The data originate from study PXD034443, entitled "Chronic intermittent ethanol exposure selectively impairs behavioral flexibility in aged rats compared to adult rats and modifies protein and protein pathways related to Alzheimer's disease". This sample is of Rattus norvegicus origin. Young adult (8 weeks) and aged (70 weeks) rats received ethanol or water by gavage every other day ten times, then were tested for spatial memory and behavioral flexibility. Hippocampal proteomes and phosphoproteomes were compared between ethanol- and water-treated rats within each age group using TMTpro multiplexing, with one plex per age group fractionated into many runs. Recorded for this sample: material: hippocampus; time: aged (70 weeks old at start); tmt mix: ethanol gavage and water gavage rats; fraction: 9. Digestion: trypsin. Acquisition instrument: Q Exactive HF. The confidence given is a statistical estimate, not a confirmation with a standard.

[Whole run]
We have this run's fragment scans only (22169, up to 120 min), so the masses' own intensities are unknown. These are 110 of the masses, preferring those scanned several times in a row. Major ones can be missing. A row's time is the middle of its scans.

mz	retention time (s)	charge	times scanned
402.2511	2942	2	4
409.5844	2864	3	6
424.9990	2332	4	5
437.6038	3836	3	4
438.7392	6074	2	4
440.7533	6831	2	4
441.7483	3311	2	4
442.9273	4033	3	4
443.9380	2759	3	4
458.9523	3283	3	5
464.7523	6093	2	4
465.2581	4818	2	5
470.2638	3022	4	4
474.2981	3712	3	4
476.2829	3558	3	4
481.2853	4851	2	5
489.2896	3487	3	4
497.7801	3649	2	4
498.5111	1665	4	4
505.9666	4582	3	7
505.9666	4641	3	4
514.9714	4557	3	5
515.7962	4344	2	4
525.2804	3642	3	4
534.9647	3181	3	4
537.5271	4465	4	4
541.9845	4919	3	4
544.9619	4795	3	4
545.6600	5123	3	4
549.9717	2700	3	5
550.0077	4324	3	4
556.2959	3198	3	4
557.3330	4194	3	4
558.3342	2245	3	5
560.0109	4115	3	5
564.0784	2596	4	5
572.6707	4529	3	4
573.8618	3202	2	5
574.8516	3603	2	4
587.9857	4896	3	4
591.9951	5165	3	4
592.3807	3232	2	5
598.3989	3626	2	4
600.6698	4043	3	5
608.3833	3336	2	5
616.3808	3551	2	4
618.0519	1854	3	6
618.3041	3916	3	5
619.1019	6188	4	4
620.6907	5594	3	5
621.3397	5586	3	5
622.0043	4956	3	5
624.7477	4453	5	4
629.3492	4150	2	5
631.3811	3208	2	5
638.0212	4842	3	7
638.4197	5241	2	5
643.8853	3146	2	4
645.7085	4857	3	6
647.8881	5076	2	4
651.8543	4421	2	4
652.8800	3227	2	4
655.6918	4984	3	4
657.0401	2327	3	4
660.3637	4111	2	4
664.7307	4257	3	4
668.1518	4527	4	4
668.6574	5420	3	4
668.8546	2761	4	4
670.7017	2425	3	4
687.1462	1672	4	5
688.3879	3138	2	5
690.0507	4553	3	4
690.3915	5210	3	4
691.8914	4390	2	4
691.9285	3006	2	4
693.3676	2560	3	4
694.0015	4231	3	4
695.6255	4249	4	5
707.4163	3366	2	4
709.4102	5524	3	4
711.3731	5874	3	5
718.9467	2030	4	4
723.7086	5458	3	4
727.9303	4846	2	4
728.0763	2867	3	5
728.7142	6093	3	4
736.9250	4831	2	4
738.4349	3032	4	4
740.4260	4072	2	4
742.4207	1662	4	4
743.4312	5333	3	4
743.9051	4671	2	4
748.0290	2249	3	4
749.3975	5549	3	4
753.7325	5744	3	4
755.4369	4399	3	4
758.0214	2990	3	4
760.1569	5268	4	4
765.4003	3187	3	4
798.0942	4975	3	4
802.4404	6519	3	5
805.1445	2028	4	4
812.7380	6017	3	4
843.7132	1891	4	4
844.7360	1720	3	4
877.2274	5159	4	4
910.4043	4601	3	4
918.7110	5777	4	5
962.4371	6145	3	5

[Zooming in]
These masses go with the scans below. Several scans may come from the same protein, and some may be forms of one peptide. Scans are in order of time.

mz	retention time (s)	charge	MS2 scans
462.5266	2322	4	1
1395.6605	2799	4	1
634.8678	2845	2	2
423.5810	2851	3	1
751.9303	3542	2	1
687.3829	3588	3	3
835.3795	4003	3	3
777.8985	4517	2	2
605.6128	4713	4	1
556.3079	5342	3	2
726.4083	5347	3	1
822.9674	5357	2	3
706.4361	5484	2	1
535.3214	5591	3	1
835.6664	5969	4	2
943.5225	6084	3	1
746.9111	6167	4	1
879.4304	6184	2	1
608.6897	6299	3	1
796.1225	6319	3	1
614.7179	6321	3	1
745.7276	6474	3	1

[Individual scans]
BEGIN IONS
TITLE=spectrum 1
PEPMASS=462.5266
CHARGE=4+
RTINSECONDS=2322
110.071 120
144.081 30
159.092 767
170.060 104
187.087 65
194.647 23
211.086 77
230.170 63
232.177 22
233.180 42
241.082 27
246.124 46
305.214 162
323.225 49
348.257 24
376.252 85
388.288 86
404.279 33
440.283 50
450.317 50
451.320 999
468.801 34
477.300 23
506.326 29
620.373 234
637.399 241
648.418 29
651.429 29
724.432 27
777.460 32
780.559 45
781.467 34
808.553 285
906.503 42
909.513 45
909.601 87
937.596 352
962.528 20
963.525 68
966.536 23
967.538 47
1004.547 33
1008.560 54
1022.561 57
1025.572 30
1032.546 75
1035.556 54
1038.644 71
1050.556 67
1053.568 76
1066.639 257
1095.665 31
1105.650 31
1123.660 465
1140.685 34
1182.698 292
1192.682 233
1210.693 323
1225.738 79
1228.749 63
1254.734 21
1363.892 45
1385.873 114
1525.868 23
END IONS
Annotated peaks:
  159.092 immonium W
  305.214 cleaved tag
  348.257 a1
  376.252 b1
  451.320 y1
  620.373 y2-NH3
  637.399 y2
  724.432 y3
  780.559 a2
  808.553 b2
  909.601 a3
  937.596 b3
  1038.644 a4
  1066.639 b4
  1095.665 a5
  1105.650 b5-H2O
  1123.660 b5
  1182.698 a6
  1192.682 b6-H2O
  1210.693 b6
Peptide call: (tmtpro)-AK(tmtpro)EEGSWK(tmtpro), probability 99%
From: Sodium/potassium-transporting ATPase subunit beta-1 (Atp1b1, P07340)

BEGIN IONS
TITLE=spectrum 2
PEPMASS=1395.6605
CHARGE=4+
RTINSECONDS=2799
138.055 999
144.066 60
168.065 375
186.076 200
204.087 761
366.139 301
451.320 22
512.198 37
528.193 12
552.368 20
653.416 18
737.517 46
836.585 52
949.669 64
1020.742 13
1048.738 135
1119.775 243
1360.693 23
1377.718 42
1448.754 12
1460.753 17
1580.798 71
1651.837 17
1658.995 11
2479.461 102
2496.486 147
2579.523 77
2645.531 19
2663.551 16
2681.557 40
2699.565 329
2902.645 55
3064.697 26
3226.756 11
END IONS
Annotated peaks:
  138.055 oxonium HexNAc fragment
  144.066 oxonium HexNAc fragment
  168.065 oxonium HexNAc-2H2O
  186.076 oxonium HexNAc-H2O
  204.087 oxonium HexNAc
  366.139 oxonium HexHexNAc
  451.320 y1
  512.198 oxonium HexHexNAcFuc
  528.193 oxonium Hex2HexNAc
  552.368 y2
  653.416 y3
  737.517 b1
  836.585 b2
  949.669 b3
  1020.742 a4
  1048.738 b4
  1119.775 b5
  1360.693 y10-NH3
  1377.718 y10
  1448.754 y11
  1658.995 b10
  2496.486 Y0
  2699.565 Y1
  2902.645 Y2
  3064.697 Y3
  3226.756 Y4
Peptide call: (tmtpro)-K(tmtpro)VLVAPPSEEANTTK(tmtpro), glycosylated (about 3082 Da of glycan, composition uncertain), taking the precursor as the M+1 isotope peak, probability 90%
From: Excitatory amino acid transporter 2 (Slc1a2, P31596)

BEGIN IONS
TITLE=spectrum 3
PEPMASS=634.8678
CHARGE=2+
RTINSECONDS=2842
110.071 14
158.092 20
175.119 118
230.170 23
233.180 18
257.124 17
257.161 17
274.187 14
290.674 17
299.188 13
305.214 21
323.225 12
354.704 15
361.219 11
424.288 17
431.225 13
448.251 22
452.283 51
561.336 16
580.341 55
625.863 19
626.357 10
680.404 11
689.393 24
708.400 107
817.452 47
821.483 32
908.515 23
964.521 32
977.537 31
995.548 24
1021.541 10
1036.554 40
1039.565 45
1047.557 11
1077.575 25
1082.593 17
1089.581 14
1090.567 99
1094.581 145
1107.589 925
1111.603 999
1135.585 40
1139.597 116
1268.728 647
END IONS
Annotated peaks:
  158.092 y1-NH3
  175.119 y1
  257.161 y2-NH3
  274.187 y2
  305.214 cleaved tag
  361.219 y3
  424.288 a1
  431.225 y4-NH3
  448.251 y4
  452.283 b1
  561.336 y5
  580.341 b2
  625.863 precursor-H2O^2
  626.357 precursor-NH3^2
  680.404 a3
  689.393 y6
  708.400 b3
  817.452 y7
  821.483 b4
  908.515 b5
  977.537 b6-H2O
  995.548 b6
  1268.728 precursor
Peptide call: (tmtpro)-FQQISSVR, probability 99%
From: Synaptogyrin 3 (Syngr3, D4ABK1)

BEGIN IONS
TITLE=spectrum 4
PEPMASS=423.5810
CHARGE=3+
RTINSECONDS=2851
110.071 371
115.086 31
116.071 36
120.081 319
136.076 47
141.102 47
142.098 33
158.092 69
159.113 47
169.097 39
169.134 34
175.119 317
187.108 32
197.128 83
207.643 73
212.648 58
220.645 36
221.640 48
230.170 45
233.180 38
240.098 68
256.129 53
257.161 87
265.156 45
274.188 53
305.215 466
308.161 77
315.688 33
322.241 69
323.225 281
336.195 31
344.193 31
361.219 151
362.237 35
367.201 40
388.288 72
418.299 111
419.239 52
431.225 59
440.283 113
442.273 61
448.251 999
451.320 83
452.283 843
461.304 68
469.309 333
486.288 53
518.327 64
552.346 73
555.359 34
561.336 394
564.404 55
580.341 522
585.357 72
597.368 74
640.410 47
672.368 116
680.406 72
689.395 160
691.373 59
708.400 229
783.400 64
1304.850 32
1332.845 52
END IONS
Same neutral mass as scan 3, at another charge and at about the same time. Shared peaks include that scan's b2, b3, y1, y2, y3, y4, y5 and y6.
Annotated peaks:
  120.081 immonium F
  158.092 y1-NH3
  159.113 internal SV-CO
  169.097 internal SV-H2O
  175.119 y1
  187.108 internal SV
  257.161 y2-NH3
  274.188 y2
  305.215 cleaved tag
  336.195 y6-H2O^2
  344.193 y3-NH3
  361.219 y3
  431.225 y4-NH3
  448.251 y4
  452.283 b1
  552.346 a2
  561.336 y5
  580.341 b2
  672.368 y6-NH3
  680.406 a3
  689.395 y6
  691.373 b3-NH3
  708.400 b3
Peptide call: (tmtpro)-FQQISSVR, probability 99%
From: Synaptogyrin 3 (Syngr3, D4ABK1)

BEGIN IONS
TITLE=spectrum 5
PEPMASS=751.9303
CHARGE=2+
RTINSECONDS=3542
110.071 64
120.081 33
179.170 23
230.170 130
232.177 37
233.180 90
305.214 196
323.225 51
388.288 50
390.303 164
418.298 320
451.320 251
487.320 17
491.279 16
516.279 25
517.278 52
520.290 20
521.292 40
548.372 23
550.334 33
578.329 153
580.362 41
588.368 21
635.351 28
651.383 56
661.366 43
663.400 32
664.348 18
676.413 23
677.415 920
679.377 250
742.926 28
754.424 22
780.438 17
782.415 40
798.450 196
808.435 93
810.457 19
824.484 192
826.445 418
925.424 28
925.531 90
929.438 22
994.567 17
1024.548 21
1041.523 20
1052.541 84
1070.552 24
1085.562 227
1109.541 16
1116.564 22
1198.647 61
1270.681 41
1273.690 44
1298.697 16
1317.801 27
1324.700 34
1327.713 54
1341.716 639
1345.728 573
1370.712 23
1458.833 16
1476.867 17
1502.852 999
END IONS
Annotated peaks:
  120.081 immonium F
  305.214 cleaved tag
  390.303 a1
  418.298 b1
  451.320 y1
  550.334 a2
  578.329 b2
  580.362 y2
  651.383 a3
  661.366 b3-H2O
  677.415 y3
  679.377 b3
  742.926 precursor-H2O^2
  798.450 a4
  808.435 b4-H2O
  824.484 y4
  826.445 b4
  925.531 y5
  1024.548 a6
  1052.541 b6
  1085.562 y6
  1502.852 precursor
Peptide call: (tmtpro)-IC(cam)TFPEK(tmtpro), probability 99%
From: Fam91a1 protein (Fam91a1, B2RYP3)

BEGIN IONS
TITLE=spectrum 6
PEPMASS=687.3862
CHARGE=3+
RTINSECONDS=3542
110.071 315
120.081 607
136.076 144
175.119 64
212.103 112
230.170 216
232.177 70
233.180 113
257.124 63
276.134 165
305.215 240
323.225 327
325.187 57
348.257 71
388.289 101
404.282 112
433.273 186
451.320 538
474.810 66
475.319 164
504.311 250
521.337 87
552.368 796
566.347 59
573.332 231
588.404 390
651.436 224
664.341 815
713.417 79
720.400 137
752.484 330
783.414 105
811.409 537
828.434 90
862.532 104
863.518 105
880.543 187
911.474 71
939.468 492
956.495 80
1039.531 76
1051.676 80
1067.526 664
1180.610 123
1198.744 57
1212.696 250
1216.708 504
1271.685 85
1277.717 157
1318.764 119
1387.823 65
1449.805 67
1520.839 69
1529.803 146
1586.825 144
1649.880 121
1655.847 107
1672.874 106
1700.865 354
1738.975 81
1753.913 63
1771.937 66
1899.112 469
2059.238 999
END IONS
Annotated peaks:
  120.081 immonium F
  257.124 internal QQ
  276.134 internal FQ
  305.215 cleaved tag
  433.273 b1
  451.320 y1
  504.311 b2
  552.368 y2
  651.436 y3
  664.341 b3
  752.484 y4
  783.414 a4
  811.409 b4
  862.532 y5-H2O
  863.518 y5-NH3
  880.543 y5
  911.474 a5
  939.468 b5
  1039.531 a6
  1067.526 b6
  1180.610 b7
Peptide call: (tmtpro)-QAC(cam)FQQIQTVTK(tmtpro), probability 99%
From: Excitatory amino acid transporter 2 (Slc1a2, P31596)

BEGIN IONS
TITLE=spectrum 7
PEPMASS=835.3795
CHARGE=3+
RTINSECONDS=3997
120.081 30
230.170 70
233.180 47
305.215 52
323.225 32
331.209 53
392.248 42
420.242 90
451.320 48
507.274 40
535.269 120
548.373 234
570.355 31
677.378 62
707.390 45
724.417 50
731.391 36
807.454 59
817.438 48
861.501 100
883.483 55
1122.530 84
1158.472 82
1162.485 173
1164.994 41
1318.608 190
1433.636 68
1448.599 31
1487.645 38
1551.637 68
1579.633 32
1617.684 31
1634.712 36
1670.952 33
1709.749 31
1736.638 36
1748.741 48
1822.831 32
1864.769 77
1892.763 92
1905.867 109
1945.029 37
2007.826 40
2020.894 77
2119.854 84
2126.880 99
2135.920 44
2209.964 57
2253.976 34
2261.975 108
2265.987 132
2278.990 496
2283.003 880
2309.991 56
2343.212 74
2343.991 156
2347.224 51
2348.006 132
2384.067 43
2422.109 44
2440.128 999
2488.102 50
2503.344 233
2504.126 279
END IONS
Annotated peaks:
  120.081 immonium F
  305.215 cleaved tag
  392.248 a1
  420.242 b1
  451.320 y1
  507.274 a2
  535.269 b2
  548.373 y2
  731.391 b4-CH4SO
  883.483 y5
  1122.530 b7-CH4SO
  1318.608 y9
  1433.636 y10
  1709.749 y12
  1822.831 y13
  1892.763 b14-CH4SO
  1905.867 y14-CH4SO
  2020.894 y15-CH4SO
  2504.126 precursor
Peptide call: (tmtpro)-DDM(ox)IFEDC(cam)GSMPSEPK(tmtpro) with a sodium ion in place of a proton (+21.982 Da); the site is not settled, probability 40%
From: Sodium/potassium-transporting ATPase subunit beta-1 (Atp1b1, P07340), if the peptide is right

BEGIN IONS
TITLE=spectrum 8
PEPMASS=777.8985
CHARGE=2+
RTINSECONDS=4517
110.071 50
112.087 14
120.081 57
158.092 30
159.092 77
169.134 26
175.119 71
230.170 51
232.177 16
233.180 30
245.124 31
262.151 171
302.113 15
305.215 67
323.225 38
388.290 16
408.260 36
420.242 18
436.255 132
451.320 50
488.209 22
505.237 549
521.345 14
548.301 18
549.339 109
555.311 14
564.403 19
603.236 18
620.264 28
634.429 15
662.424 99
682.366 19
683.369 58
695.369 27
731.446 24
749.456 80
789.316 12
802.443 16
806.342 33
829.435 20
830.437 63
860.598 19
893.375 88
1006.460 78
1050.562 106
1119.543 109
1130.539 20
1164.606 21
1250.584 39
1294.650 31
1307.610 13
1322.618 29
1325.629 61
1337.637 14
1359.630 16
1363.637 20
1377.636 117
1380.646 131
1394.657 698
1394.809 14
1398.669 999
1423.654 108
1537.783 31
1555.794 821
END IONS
Annotated peaks:
  112.087 immonium R-NH3
  158.092 y1-NH3
  159.092 immonium W
  175.119 y1
  245.124 y2-NH3
  262.151 y2
  305.215 cleaved tag
  408.260 a1
  436.255 b1
  488.209 y5-NH3
  505.237 y5
  521.345 a2
  549.339 b2
  603.236 y6-NH3
  620.264 y6
  634.429 a3
  662.424 b3
  731.446 b4-H2O
  749.456 b4
  789.316 y7-NH3
  806.342 y7
  893.375 y8
  1006.460 y9
  1050.562 b6
  1119.543 y10
  1164.606 b8
Peptide call: (tmtpro)-MLLSWDGGESR, probability 99%
From: Fam91a1 protein (Fam91a1, B2RYP3)

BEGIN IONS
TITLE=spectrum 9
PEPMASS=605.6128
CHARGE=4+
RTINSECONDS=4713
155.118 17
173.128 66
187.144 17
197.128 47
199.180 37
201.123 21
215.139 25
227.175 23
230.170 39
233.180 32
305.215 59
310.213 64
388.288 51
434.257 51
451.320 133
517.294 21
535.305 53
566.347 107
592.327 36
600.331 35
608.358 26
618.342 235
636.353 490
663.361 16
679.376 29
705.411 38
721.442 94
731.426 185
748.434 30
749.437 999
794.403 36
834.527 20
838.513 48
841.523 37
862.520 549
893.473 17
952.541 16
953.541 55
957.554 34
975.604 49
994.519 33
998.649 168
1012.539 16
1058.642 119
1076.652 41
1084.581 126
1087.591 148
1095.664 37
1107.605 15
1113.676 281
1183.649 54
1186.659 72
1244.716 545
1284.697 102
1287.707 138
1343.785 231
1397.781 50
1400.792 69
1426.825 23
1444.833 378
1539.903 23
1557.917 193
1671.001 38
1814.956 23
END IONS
Annotated peaks:
  173.128 internal TV-CO
  187.144 internal TI-CO
  197.128 internal TI-H2O
  199.180 internal II-CO
  201.123 internal TV
  215.139 internal TI
  227.175 internal II
  305.215 cleaved tag
  434.257 b1
  451.320 y1
  517.294 b2-H2O
  535.305 b2
  566.347 y2
  608.358 a3
  618.342 b3-H2O
  636.353 b3
  663.361 internal DK(tmtpro)D
  679.376 internal MDK(tmtpro)
  721.442 a4
  731.426 b4-H2O
  749.437 b4
  794.403 internal MDK(tmtpro)D
  834.527 a5
  862.520 b5
  975.604 b6
  998.649 y3
  1058.642 b7-H2O
  1076.652 b7
  1095.664 y4-H2O
  1113.676 y4
  1244.716 y5
  1343.785 y6
  1426.825 y7-H2O
  1444.833 y7
  1539.903 y8-H2O
  1557.917 y8
  1671.001 y9
Peptide call: (tmtpro)-ETTIIITVMDK(tmtpro)DK(tmtpro), probability 99%
From: Synaptotagmin-7 (Syt7, Q62747)

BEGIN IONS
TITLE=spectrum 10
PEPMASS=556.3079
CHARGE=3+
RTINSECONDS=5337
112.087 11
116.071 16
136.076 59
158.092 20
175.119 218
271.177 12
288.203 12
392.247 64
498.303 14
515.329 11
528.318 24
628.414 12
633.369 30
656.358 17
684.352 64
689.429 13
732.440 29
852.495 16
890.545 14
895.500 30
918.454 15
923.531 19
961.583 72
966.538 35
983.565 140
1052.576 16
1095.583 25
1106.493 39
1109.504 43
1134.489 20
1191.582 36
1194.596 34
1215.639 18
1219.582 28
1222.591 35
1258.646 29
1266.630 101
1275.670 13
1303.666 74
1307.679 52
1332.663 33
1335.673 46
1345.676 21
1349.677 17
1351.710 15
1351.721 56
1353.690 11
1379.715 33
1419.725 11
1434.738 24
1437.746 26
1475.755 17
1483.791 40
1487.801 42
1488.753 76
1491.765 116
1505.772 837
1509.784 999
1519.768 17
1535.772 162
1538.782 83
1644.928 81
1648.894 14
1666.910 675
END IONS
Annotated peaks:
  112.087 immonium R-NH3
  136.076 immonium Y
  158.092 y1-NH3
  175.119 y1
  271.177 y2-NH3
  288.203 y2
  392.247 b1
  498.303 y4-NH3
  515.329 y4
  628.414 y5
  890.545 y7
  961.583 y8
  1095.583 y9-NH3
  1258.646 y10-NH3
  1266.630 b8
  1275.670 y10
  1351.721 a9
  1379.715 b9
  1666.910 precursor
Peptide call: (tmtpro)-SYEAYVLNIIR plus a sodium ion in place of a proton (+21.982 Da), site not determined, probability 40%
From: Sodium/potassium-transporting ATPase subunit beta-1 (Atp1b1, P07340), if the peptide is right

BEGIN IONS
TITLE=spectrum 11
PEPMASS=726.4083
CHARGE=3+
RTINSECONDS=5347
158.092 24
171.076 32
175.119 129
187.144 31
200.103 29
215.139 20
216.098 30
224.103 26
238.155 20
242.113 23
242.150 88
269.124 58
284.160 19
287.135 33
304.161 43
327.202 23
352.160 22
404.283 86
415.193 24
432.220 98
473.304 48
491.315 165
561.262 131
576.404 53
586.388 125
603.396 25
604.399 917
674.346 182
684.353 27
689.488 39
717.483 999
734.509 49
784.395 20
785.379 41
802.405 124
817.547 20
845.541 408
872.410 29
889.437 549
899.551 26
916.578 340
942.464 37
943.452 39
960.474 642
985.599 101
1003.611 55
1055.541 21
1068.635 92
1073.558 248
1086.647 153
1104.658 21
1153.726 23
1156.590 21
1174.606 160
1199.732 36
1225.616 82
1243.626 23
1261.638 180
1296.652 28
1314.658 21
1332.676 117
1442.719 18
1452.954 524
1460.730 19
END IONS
Annotated peaks:
  158.092 y1-NH3
  175.119 y1
  187.144 internal TL-CO
  200.103 internal QA
  215.139 internal TL
  216.098 internal SQ
  242.150 internal LQ
  287.135 y2-NH3
  304.161 y2
  404.283 b1
  415.193 y3-NH3
  432.220 y3
  473.304 b2-H2O
  491.315 b2
  561.262 y4
  576.404 a3
  586.388 b3-H2O
  604.399 b3
  674.346 y5
  689.488 a4
  717.483 b4
  784.395 y6-H2O
  785.379 y6-NH3
  802.405 y6
  817.547 a5
  845.541 b5
  872.410 y7-NH3
  889.437 y7
  899.551 b6-NH3
  916.578 b6
  942.464 y8-H2O
  943.452 y8-NH3
  960.474 y8
  985.599 b7-H2O
  1003.611 b7
  1055.541 y9-H2O
  1073.558 y9
  1086.647 b8-H2O
  1104.658 b8
  1156.590 y10-H2O
  1174.606 y10
  1199.732 b9-H2O
  1243.626 y11-H2O
  1261.638 y11
  1314.658 y12-H2O
  1332.676 y12
  1442.719 y13-H2O
  1460.730 y13
Peptide call: (tmtpro)-VSLLQASTLASQLEQER, probability 99%
From: Myosin phosphatase Rho interacting protein (Mprip, A0A0G2JUR5)

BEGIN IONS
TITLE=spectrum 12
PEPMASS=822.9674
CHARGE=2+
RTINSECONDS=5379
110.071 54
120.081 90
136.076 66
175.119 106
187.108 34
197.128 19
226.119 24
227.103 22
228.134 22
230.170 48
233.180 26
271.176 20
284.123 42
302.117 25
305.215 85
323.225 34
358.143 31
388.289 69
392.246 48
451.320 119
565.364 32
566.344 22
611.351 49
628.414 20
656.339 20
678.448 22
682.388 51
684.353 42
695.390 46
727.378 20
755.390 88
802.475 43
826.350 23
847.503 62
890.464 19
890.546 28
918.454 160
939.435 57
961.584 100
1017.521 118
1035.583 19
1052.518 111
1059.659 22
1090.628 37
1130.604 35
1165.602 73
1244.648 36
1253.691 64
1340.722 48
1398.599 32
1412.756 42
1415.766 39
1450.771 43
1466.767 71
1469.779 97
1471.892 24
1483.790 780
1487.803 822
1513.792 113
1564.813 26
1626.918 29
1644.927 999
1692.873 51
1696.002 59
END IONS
Annotated peaks:
  136.076 immonium Y
  175.119 y1
  271.176 y2-NH3
  305.215 cleaved tag
  392.246 b1
  628.414 y5
  684.353 b3
  755.390 b4
  890.464 a5
  890.546 y7
  918.454 b5
  961.584 y8
  1017.521 b6
  1090.628 y9
  1130.604 b7
  1244.648 b8
  1253.691 y10
  1644.927 precursor
Peptide call: (tmtpro)-SYEAYVLNIIR, probability 99%
From: Sodium/potassium-transporting ATPase subunit beta-1 (Atp1b1, P07340)

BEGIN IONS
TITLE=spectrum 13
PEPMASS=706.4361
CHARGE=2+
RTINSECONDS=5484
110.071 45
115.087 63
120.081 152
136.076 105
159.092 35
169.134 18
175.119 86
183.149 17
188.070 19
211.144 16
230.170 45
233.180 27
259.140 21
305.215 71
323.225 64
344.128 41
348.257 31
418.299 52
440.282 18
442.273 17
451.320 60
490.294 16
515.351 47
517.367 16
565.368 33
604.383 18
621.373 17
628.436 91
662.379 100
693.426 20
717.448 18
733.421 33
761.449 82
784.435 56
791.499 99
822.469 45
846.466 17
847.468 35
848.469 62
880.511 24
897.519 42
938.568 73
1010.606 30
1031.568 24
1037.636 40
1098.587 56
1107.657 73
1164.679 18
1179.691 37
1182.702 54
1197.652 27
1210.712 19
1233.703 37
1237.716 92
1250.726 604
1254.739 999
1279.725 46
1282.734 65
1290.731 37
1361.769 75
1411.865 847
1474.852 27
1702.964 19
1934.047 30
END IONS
Annotated peaks:
  120.081 immonium F
  136.076 immonium Y
  175.119 y1
  259.140 y2-NH3
  305.215 cleaved tag
  515.351 b2
  621.373 y5
  628.436 b3
  784.435 y6
  791.499 b4
  897.519 y7
  938.568 b5
  1010.606 y8
  1037.636 b6
  1411.865 precursor
Peptide call: (tmtpro)-PLIYFVVTR, probability 95%
From: Excitatory amino acid transporter 2 (Slc1a2, P31596)

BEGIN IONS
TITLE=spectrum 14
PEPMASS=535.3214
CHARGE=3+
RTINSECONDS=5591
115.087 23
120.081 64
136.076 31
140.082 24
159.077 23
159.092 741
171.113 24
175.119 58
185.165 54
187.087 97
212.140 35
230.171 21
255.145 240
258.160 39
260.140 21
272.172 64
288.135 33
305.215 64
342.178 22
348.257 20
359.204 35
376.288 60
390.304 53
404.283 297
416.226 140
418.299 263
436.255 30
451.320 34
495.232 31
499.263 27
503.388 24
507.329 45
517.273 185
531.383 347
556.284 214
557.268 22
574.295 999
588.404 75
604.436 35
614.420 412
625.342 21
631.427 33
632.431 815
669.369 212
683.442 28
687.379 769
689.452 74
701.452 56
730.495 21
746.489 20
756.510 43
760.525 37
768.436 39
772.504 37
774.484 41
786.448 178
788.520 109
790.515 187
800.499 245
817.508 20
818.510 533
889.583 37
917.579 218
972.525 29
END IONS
Annotated peaks:
  159.077 internal GT
  159.092 immonium W
  171.113 internal IG
  175.119 y1
  255.145 y2-NH3
  260.140 internal TW-CO
  272.172 y2
  288.135 internal TW
  305.215 cleaved tag
  342.178 y3-NH3
  359.204 y3
  390.304 a1
  416.226 y4
  418.299 b1
  499.263 y5-H2O
  503.388 a2
  517.273 y5
  531.383 b2
  556.284 y6-H2O
  557.268 y6-NH3
  574.295 y6
  604.436 a3
  614.420 b3-H2O
  632.431 b3
  669.369 y7-H2O
  687.379 y7
  768.436 y8-H2O
  786.448 y8
  790.515 a4
  800.499 b4-H2O
  818.510 b4
  889.583 a5
  917.579 b5
  972.525 y9
Peptide call: (tmtpro)-LLTWVIGTGSPR, probability 99%
From: Stalled ribosome sensor GCN1 (Gcn1, F1LRI5)

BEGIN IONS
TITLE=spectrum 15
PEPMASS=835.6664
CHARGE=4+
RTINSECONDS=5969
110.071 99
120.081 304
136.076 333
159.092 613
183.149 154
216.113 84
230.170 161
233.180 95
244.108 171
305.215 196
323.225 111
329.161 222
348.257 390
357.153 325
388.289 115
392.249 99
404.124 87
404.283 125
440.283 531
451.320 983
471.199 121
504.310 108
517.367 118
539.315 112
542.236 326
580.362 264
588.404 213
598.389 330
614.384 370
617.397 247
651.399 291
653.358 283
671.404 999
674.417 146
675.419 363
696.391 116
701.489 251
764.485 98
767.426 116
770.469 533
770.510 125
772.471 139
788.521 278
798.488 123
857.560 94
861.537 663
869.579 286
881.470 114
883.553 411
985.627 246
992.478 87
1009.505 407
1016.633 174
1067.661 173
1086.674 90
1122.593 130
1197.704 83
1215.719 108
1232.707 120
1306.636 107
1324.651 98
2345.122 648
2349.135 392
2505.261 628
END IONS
Annotated peaks: none
Peptide call: no confident match

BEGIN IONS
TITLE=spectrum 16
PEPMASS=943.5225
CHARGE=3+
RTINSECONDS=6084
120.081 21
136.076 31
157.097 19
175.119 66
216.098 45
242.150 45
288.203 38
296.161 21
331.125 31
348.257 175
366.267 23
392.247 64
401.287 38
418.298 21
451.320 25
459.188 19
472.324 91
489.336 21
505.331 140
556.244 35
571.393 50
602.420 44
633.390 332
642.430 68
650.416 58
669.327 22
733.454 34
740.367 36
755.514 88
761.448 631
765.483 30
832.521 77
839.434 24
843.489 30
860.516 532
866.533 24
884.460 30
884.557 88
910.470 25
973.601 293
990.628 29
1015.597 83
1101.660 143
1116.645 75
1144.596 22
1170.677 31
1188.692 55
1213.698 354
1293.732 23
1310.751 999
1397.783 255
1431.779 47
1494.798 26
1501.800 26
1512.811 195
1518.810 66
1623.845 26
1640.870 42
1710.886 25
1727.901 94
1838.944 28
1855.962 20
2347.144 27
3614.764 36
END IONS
Annotated peaks:
  175.119 y1
  216.098 internal QS
  242.150 internal IQ
  288.203 y2
  296.161 internal PPT
  331.125 internal SQD
  392.247 b1
  401.287 y3
  459.188 internal PTME
  472.324 y4
  505.331 b2
  556.244 internal PPTME
  571.393 y5
  633.390 b3
  642.430 y6
  669.327 internal PPTMEL
  733.454 a4
  755.514 y7
  761.448 b4
  832.521 a5
  843.489 b5-NH3
  860.516 b5
  884.557 y8
  973.601 b6
  1015.597 y9
  1101.660 b7
  1116.645 y10
  1170.677 b8-H2O
  1188.692 b8
  1213.698 y11
  1293.732 y12-NH3
  1310.751 y12
  1397.783 y13
  1431.779 b10
  1494.798 y14-H2O
  1512.811 y14
  1518.810 b11
  1623.845 y15-NH3
  1640.870 y15
  1710.886 y16-NH3
  1727.901 y16
  1838.944 y17-NH3
  1855.962 y17
Peptide call: (tmtpro)-SIQQVLQSQDSPPTMELAVAILR, probability 99%
From: Proline-, glutamic acid- and leucine-rich protein 1 (Pelp1, Q56B11)

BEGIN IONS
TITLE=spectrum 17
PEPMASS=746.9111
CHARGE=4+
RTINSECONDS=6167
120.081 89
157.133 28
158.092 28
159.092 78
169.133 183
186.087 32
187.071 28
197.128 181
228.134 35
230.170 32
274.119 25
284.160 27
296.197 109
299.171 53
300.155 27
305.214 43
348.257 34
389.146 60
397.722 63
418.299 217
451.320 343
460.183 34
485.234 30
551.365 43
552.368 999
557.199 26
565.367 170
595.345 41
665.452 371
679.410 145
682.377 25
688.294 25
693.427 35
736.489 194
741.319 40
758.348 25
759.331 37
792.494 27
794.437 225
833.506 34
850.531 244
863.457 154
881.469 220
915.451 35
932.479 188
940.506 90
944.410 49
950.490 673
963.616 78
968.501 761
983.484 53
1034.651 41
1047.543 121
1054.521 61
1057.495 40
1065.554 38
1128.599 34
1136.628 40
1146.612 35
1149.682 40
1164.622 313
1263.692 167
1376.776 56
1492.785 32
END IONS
Annotated peaks:
  120.081 immonium F
  158.092 internal NA-CO
  159.092 immonium W
  169.133 internal PV-CO
  186.087 internal NA
  187.071 internal GE
  197.128 internal PV
  228.134 internal LN
  274.119 internal SW
  284.160 internal SPV
  296.197 internal PVV
  299.171 internal ALN
  300.155 internal LGE
  305.214 cleaved tag
  389.146 internal SWD
  418.299 b1
  451.320 y1
  460.183 internal GESW
  552.368 y2
  565.367 b2
  595.345 internal PVVLGE
  665.452 y3
  679.410 b3
  736.489 y4
  794.437 b4
  833.506 y5-NH3
  850.531 y5
  863.457 b5-H2O
  881.469 b5
  940.506 a6
  950.490 b6-H2O
  963.616 y6
  968.501 b6
  1034.651 y7
  1047.543 b7-H2O
  1065.554 b7
  1136.628 a8
  1146.612 b8-H2O
  1149.682 y8
  1164.622 b8
  1263.692 b9
  1376.776 b10
Peptide call: (tmtpro)-LFNDSSPVVLGESWDALNAITK(tmtpro), probability 99%
From: Stalled ribosome sensor GCN1 (Gcn1, F1LRI5)

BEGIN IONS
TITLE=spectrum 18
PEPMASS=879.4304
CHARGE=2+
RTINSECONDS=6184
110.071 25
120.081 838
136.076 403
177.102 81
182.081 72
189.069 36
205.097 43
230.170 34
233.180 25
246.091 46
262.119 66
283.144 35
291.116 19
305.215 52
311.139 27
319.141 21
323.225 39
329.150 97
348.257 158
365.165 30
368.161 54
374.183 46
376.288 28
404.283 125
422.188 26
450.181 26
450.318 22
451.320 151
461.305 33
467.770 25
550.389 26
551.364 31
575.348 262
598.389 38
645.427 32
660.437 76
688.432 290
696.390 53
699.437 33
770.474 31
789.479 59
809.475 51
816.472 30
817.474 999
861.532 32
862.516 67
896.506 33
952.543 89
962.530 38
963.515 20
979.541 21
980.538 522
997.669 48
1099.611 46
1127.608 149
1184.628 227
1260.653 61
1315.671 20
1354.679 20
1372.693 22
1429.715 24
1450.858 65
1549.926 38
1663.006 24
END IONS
Annotated peaks:
  120.081 immonium F
  136.076 immonium Y
  177.102 internal FG-CO
  182.081 y1
  189.069 internal GM
  205.097 internal FG
  246.091 internal GMG
  262.119 internal GGF
  305.215 cleaved tag
  311.139 y2-H2O
  329.150 y2
  368.161 y3-H2O
  376.288 a1
  404.283 b1
  461.305 b2
  575.348 b3
  660.437 a4
  688.432 b4
  789.479 a5
  817.474 b5
  952.543 a6
  962.530 b6-H2O
  963.515 b6-NH3
  980.538 b6
  1099.611 a7
  1127.608 b7
  1184.628 b8
  1315.671 b9
  1354.679 b10-H2O
  1372.693 b10
  1429.715 b11
Peptide call: (tmtpro)-VGNIEYFGMGGFY, probability 99%
From: Sodium/potassium-transporting ATPase subunit beta-1 (Atp1b1, P07340)

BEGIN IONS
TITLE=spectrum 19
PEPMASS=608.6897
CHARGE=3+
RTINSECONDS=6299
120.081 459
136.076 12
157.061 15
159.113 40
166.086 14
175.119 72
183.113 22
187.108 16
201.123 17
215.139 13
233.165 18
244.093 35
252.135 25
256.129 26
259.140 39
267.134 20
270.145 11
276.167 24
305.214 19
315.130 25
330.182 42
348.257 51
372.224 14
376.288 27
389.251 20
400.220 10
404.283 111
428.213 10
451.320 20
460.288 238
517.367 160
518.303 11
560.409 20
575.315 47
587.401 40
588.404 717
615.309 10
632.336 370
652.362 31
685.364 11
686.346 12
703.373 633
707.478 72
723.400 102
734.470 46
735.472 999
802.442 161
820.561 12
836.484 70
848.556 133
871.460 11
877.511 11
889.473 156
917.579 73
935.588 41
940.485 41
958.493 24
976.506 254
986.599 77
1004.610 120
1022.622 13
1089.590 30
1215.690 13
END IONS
Annotated peaks:
  120.081 immonium F
  159.113 internal SV-CO
  175.119 y1
  183.113 internal LS-H2O
  187.108 internal SV
  201.123 internal LS
  215.139 internal LT
  244.093 internal AGD
  259.140 y2-NH3
  276.167 y2
  305.214 cleaved tag
  315.130 internal AGDA
  372.224 y3-NH3
  376.288 a1
  389.251 y3
  404.283 b1
  460.288 y4
  517.367 b2
  560.409 a3
  575.315 y5
  588.404 b3
  615.309 y6-NH3
  632.336 y6
  685.364 y7-H2O
  686.346 y7-NH3
  703.373 y7
  707.478 a4
  735.472 b4
  802.442 y8
  820.561 a5
  848.556 b5
  871.460 y9-H2O
  889.473 y9
  917.579 b6-H2O
  935.588 b6
  958.493 y10-H2O
  976.506 y10
  1004.610 b7-H2O
  1022.622 b7
  1089.590 y11
Peptide call: (tmtpro)-VLAFLSSVAGDALTR, probability 99%
From: Stalled ribosome sensor GCN1 (Gcn1, F1LRI5)

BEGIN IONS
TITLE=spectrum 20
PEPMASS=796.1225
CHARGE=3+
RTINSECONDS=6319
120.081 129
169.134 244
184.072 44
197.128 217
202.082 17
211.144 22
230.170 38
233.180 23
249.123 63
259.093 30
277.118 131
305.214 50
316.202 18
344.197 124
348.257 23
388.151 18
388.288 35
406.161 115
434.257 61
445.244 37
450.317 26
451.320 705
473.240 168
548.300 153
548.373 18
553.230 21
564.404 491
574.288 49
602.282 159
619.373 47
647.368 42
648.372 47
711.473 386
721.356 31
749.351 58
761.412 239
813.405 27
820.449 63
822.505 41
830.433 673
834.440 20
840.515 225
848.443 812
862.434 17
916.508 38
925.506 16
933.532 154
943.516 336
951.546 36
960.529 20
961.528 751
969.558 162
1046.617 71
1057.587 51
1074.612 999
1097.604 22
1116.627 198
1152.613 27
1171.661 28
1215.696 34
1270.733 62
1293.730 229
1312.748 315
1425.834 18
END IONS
Annotated peaks:
  120.081 immonium F
  169.134 internal PV-CO
  184.072 internal NS-H2O
  197.128 internal PV
  202.082 internal NS
  211.144 internal LP
  249.123 internal FE-CO
  259.093 internal EE
  277.118 internal FE
  305.214 cleaved tag
  344.197 internal PVF
  388.151 internal FEE-H2O
  406.161 internal FEE
  434.257 b1
  451.320 y1
  473.240 internal PVFE
  548.300 b2
  553.230 internal FEEF
  564.404 y2
  602.282 internal PVFEE
  619.373 a3
  647.368 b3
  711.473 y3
  749.351 internal PVFEEF
  761.412 b4
  820.449 a5
  822.505 y4-H2O
  830.433 b5-H2O
  840.515 y4
  848.443 b5
  933.532 a6
  943.516 b6-H2O
  951.546 y5-H2O
  961.528 b6
  969.558 y5
  1046.617 a7
  1057.587 b7-NH3
  1074.612 b7
  1116.627 y6
  1171.661 b8
  1215.696 y7
  1270.733 b9
  1312.748 y8
  1425.834 y9
Peptide call: (tmtpro)-ENVNSLLPVFEEFLK(tmtpro), probability 99%
From: Stalled ribosome sensor GCN1 (Gcn1, F1LRI5)

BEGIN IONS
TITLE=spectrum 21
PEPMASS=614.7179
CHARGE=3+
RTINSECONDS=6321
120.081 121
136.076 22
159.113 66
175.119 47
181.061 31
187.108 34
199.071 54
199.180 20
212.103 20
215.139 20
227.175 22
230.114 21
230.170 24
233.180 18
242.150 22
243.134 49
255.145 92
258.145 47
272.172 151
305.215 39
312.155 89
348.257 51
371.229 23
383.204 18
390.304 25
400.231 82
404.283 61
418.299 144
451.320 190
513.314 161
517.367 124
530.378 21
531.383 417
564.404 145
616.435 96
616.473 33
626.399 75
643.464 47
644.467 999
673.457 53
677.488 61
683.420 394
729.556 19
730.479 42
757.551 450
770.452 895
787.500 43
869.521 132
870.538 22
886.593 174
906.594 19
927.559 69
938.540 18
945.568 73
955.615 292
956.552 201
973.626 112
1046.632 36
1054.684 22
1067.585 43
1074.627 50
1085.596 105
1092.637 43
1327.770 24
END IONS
Annotated peaks:
  159.113 internal SV-CO
  175.119 y1
  187.108 internal SV
  199.180 internal LL-CO
  215.139 internal LE-CO
  227.175 internal LL
  242.150 internal LQ
  243.134 internal LE
  255.145 y2-NH3
  258.145 internal SGL
  272.172 y2
  305.215 cleaved tag
  371.229 internal SGLL
  383.204 y3-NH3
  390.304 a1
  400.231 y3
  418.299 b1
  513.314 y4
  531.383 b2
  616.473 a3
  626.399 y5
  644.467 b3
  683.420 y6
  729.556 a4
  757.551 b4
  770.452 y7
  869.521 y8
  886.593 b5
  938.540 y9-H2O
  955.615 b6-H2O
  956.552 y9
  973.626 b6
  1054.684 b7-H2O
  1067.585 y10-H2O
  1085.596 y10
Peptide call: (tmtpro)-LLLLESVSGLLQPR, probability 99%
From: Proline-, glutamic acid- and leucine-rich protein 1 (Pelp1, Q56B11)

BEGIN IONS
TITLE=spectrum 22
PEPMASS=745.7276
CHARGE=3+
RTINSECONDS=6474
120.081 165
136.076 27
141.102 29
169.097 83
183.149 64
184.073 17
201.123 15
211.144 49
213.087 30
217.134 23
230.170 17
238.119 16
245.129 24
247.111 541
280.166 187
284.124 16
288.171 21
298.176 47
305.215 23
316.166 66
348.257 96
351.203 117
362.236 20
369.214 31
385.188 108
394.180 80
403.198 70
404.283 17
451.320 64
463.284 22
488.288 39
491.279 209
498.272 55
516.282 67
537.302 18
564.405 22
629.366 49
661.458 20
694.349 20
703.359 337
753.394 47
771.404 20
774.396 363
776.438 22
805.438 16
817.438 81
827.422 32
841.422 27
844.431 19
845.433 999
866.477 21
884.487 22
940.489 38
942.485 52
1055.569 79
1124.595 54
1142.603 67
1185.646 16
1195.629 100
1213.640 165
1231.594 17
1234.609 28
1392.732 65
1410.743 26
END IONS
Annotated peaks:
  120.081 immonium F
  141.102 internal AP-CO
  169.097 internal AP
  183.149 internal PL-CO
  201.123 internal LS
  211.144 internal PL
  213.087 internal PD
  217.134 internal FP-CO
  245.129 internal FP
  247.111 y2
  280.166 internal PLS-H2O
  284.124 internal PDA
  298.176 internal PLS
  305.215 cleaved tag
  316.166 internal PAF
  362.236 b1
  369.214 internal APLS
  394.180 y3
  403.198 internal PAFS
  463.284 a2
  491.279 b2
  516.282 internal PAFSL
  537.302 internal PLSAPA
  629.366 internal PAFSLI
  703.359 b4
  774.396 b5
  817.438 a6
  827.422 b6-H2O
  845.433 b6
  942.485 b7
  1055.569 b8
  1124.595 b9-H2O
  1142.603 b9
  1185.646 a10
  1195.629 b10-H2O
  1213.640 b10
Peptide call: (tmtpro)-GEPDAAPLSAPAFSLIFPM, probability 99%
From: Stalled ribosome sensor GCN1 (Gcn1, F1LRI5)

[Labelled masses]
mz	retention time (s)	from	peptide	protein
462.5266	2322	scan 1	(tmtpro)-AK(tmtpro)EEGSWK(tmtpro)	Atp1b1
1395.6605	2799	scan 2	(tmtpro)-K(tmtpro)VLVAPPSEEANTTK(tmtpro) with an N-glycan of about 3082 Da, composition not settled, taking the precursor as the M+1 isotope peak	Slc1a2
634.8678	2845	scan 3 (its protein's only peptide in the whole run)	(tmtpro)-FQQISSVR	Syngr3 (rests on one peptide)
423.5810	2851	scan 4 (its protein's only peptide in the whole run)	(tmtpro)-FQQISSVR	Syngr3 (rests on one peptide)
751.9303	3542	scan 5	(tmtpro)-IC(cam)TFPEK(tmtpro)	Fam91a1
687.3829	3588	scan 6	(tmtpro)-QAC(cam)FQQIQTVTK(tmtpro)	Slc1a2
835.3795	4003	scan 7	(tmtpro)-DDM(ox)IFEDC(cam)GSMPSEPK(tmtpro), carrying a sodium ion in place of a proton (+21.982 Da) at an undetermined site (only a guess)	Atp1b1, if the peptide is right
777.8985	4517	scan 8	(tmtpro)-MLLSWDGGESR	Fam91a1
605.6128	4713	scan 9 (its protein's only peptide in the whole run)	(tmtpro)-ETTIIITVMDK(tmtpro)DK(tmtpro)	Syt7 (rests on one peptide)
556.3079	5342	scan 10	(tmtpro)-SYEAYVLNIIR plus a sodium ion in place of a proton (+21.982 Da), site not determined (only a guess)	Atp1b1, if the peptide is right
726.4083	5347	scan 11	(tmtpro)-VSLLQASTLASQLEQER	Mprip
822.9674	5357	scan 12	(tmtpro)-SYEAYVLNIIR	Atp1b1
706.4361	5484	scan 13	(tmtpro)-PLIYFVVTR	Slc1a2
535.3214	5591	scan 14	(tmtpro)-LLTWVIGTGSPR	Gcn1
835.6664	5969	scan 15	unknown	-
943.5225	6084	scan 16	(tmtpro)-SIQQVLQSQDSPPTMELAVAILR	Pelp1
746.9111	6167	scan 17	(tmtpro)-LFNDSSPVVLGESWDALNAITK(tmtpro)	Gcn1
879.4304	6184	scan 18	(tmtpro)-VGNIEYFGMGGFY	Atp1b1
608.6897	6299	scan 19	(tmtpro)-VLAFLSSVAGDALTR	Gcn1
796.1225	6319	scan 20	(tmtpro)-ENVNSLLPVFEEFLK(tmtpro)	Gcn1
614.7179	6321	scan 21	(tmtpro)-LLLLESVSGLLQPR	Pelp1
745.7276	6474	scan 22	(tmtpro)-GEPDAAPLSAPAFSLIFPM	Gcn1

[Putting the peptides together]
- Scans 1, 12 and 18: 3 peptides of Sodium/potassium-transporting ATPase subunit beta-1 (Atp1b1, P07340). These scans cover residues 6-13, 97-107 and 225-237 of its 304 residues. Scans 7 and 10 may belong here too.
- Scans 2, 6 and 13: 3 peptides of Excitatory amino acid transporter 2 (Slc1a2, P31596). These scans cover residues 182-208 and 332-340 of its 573 residues.
- Scans 5 and 8: 2 peptides of Fam91a1 protein (Fam91a1, B2RYP3). These scans cover residues 184-190 and 329-339 of its 838 residues.
- Scans 14, 17, 19, 20 and 22: 5 peptides of Stalled ribosome sensor GCN1 (Gcn1, F1LRI5). These scans cover residues 966-984, 1043-1054, 1290-1304, 2093-2107 and 2200-2221 of its 2671 residues.
- Scans 16 and 21: 2 peptides of Proline-, glutamic acid- and leucine-rich protein 1 (Pelp1, Q56B11). These scans cover residues 35-48 and 134-156 of its 1130 residues.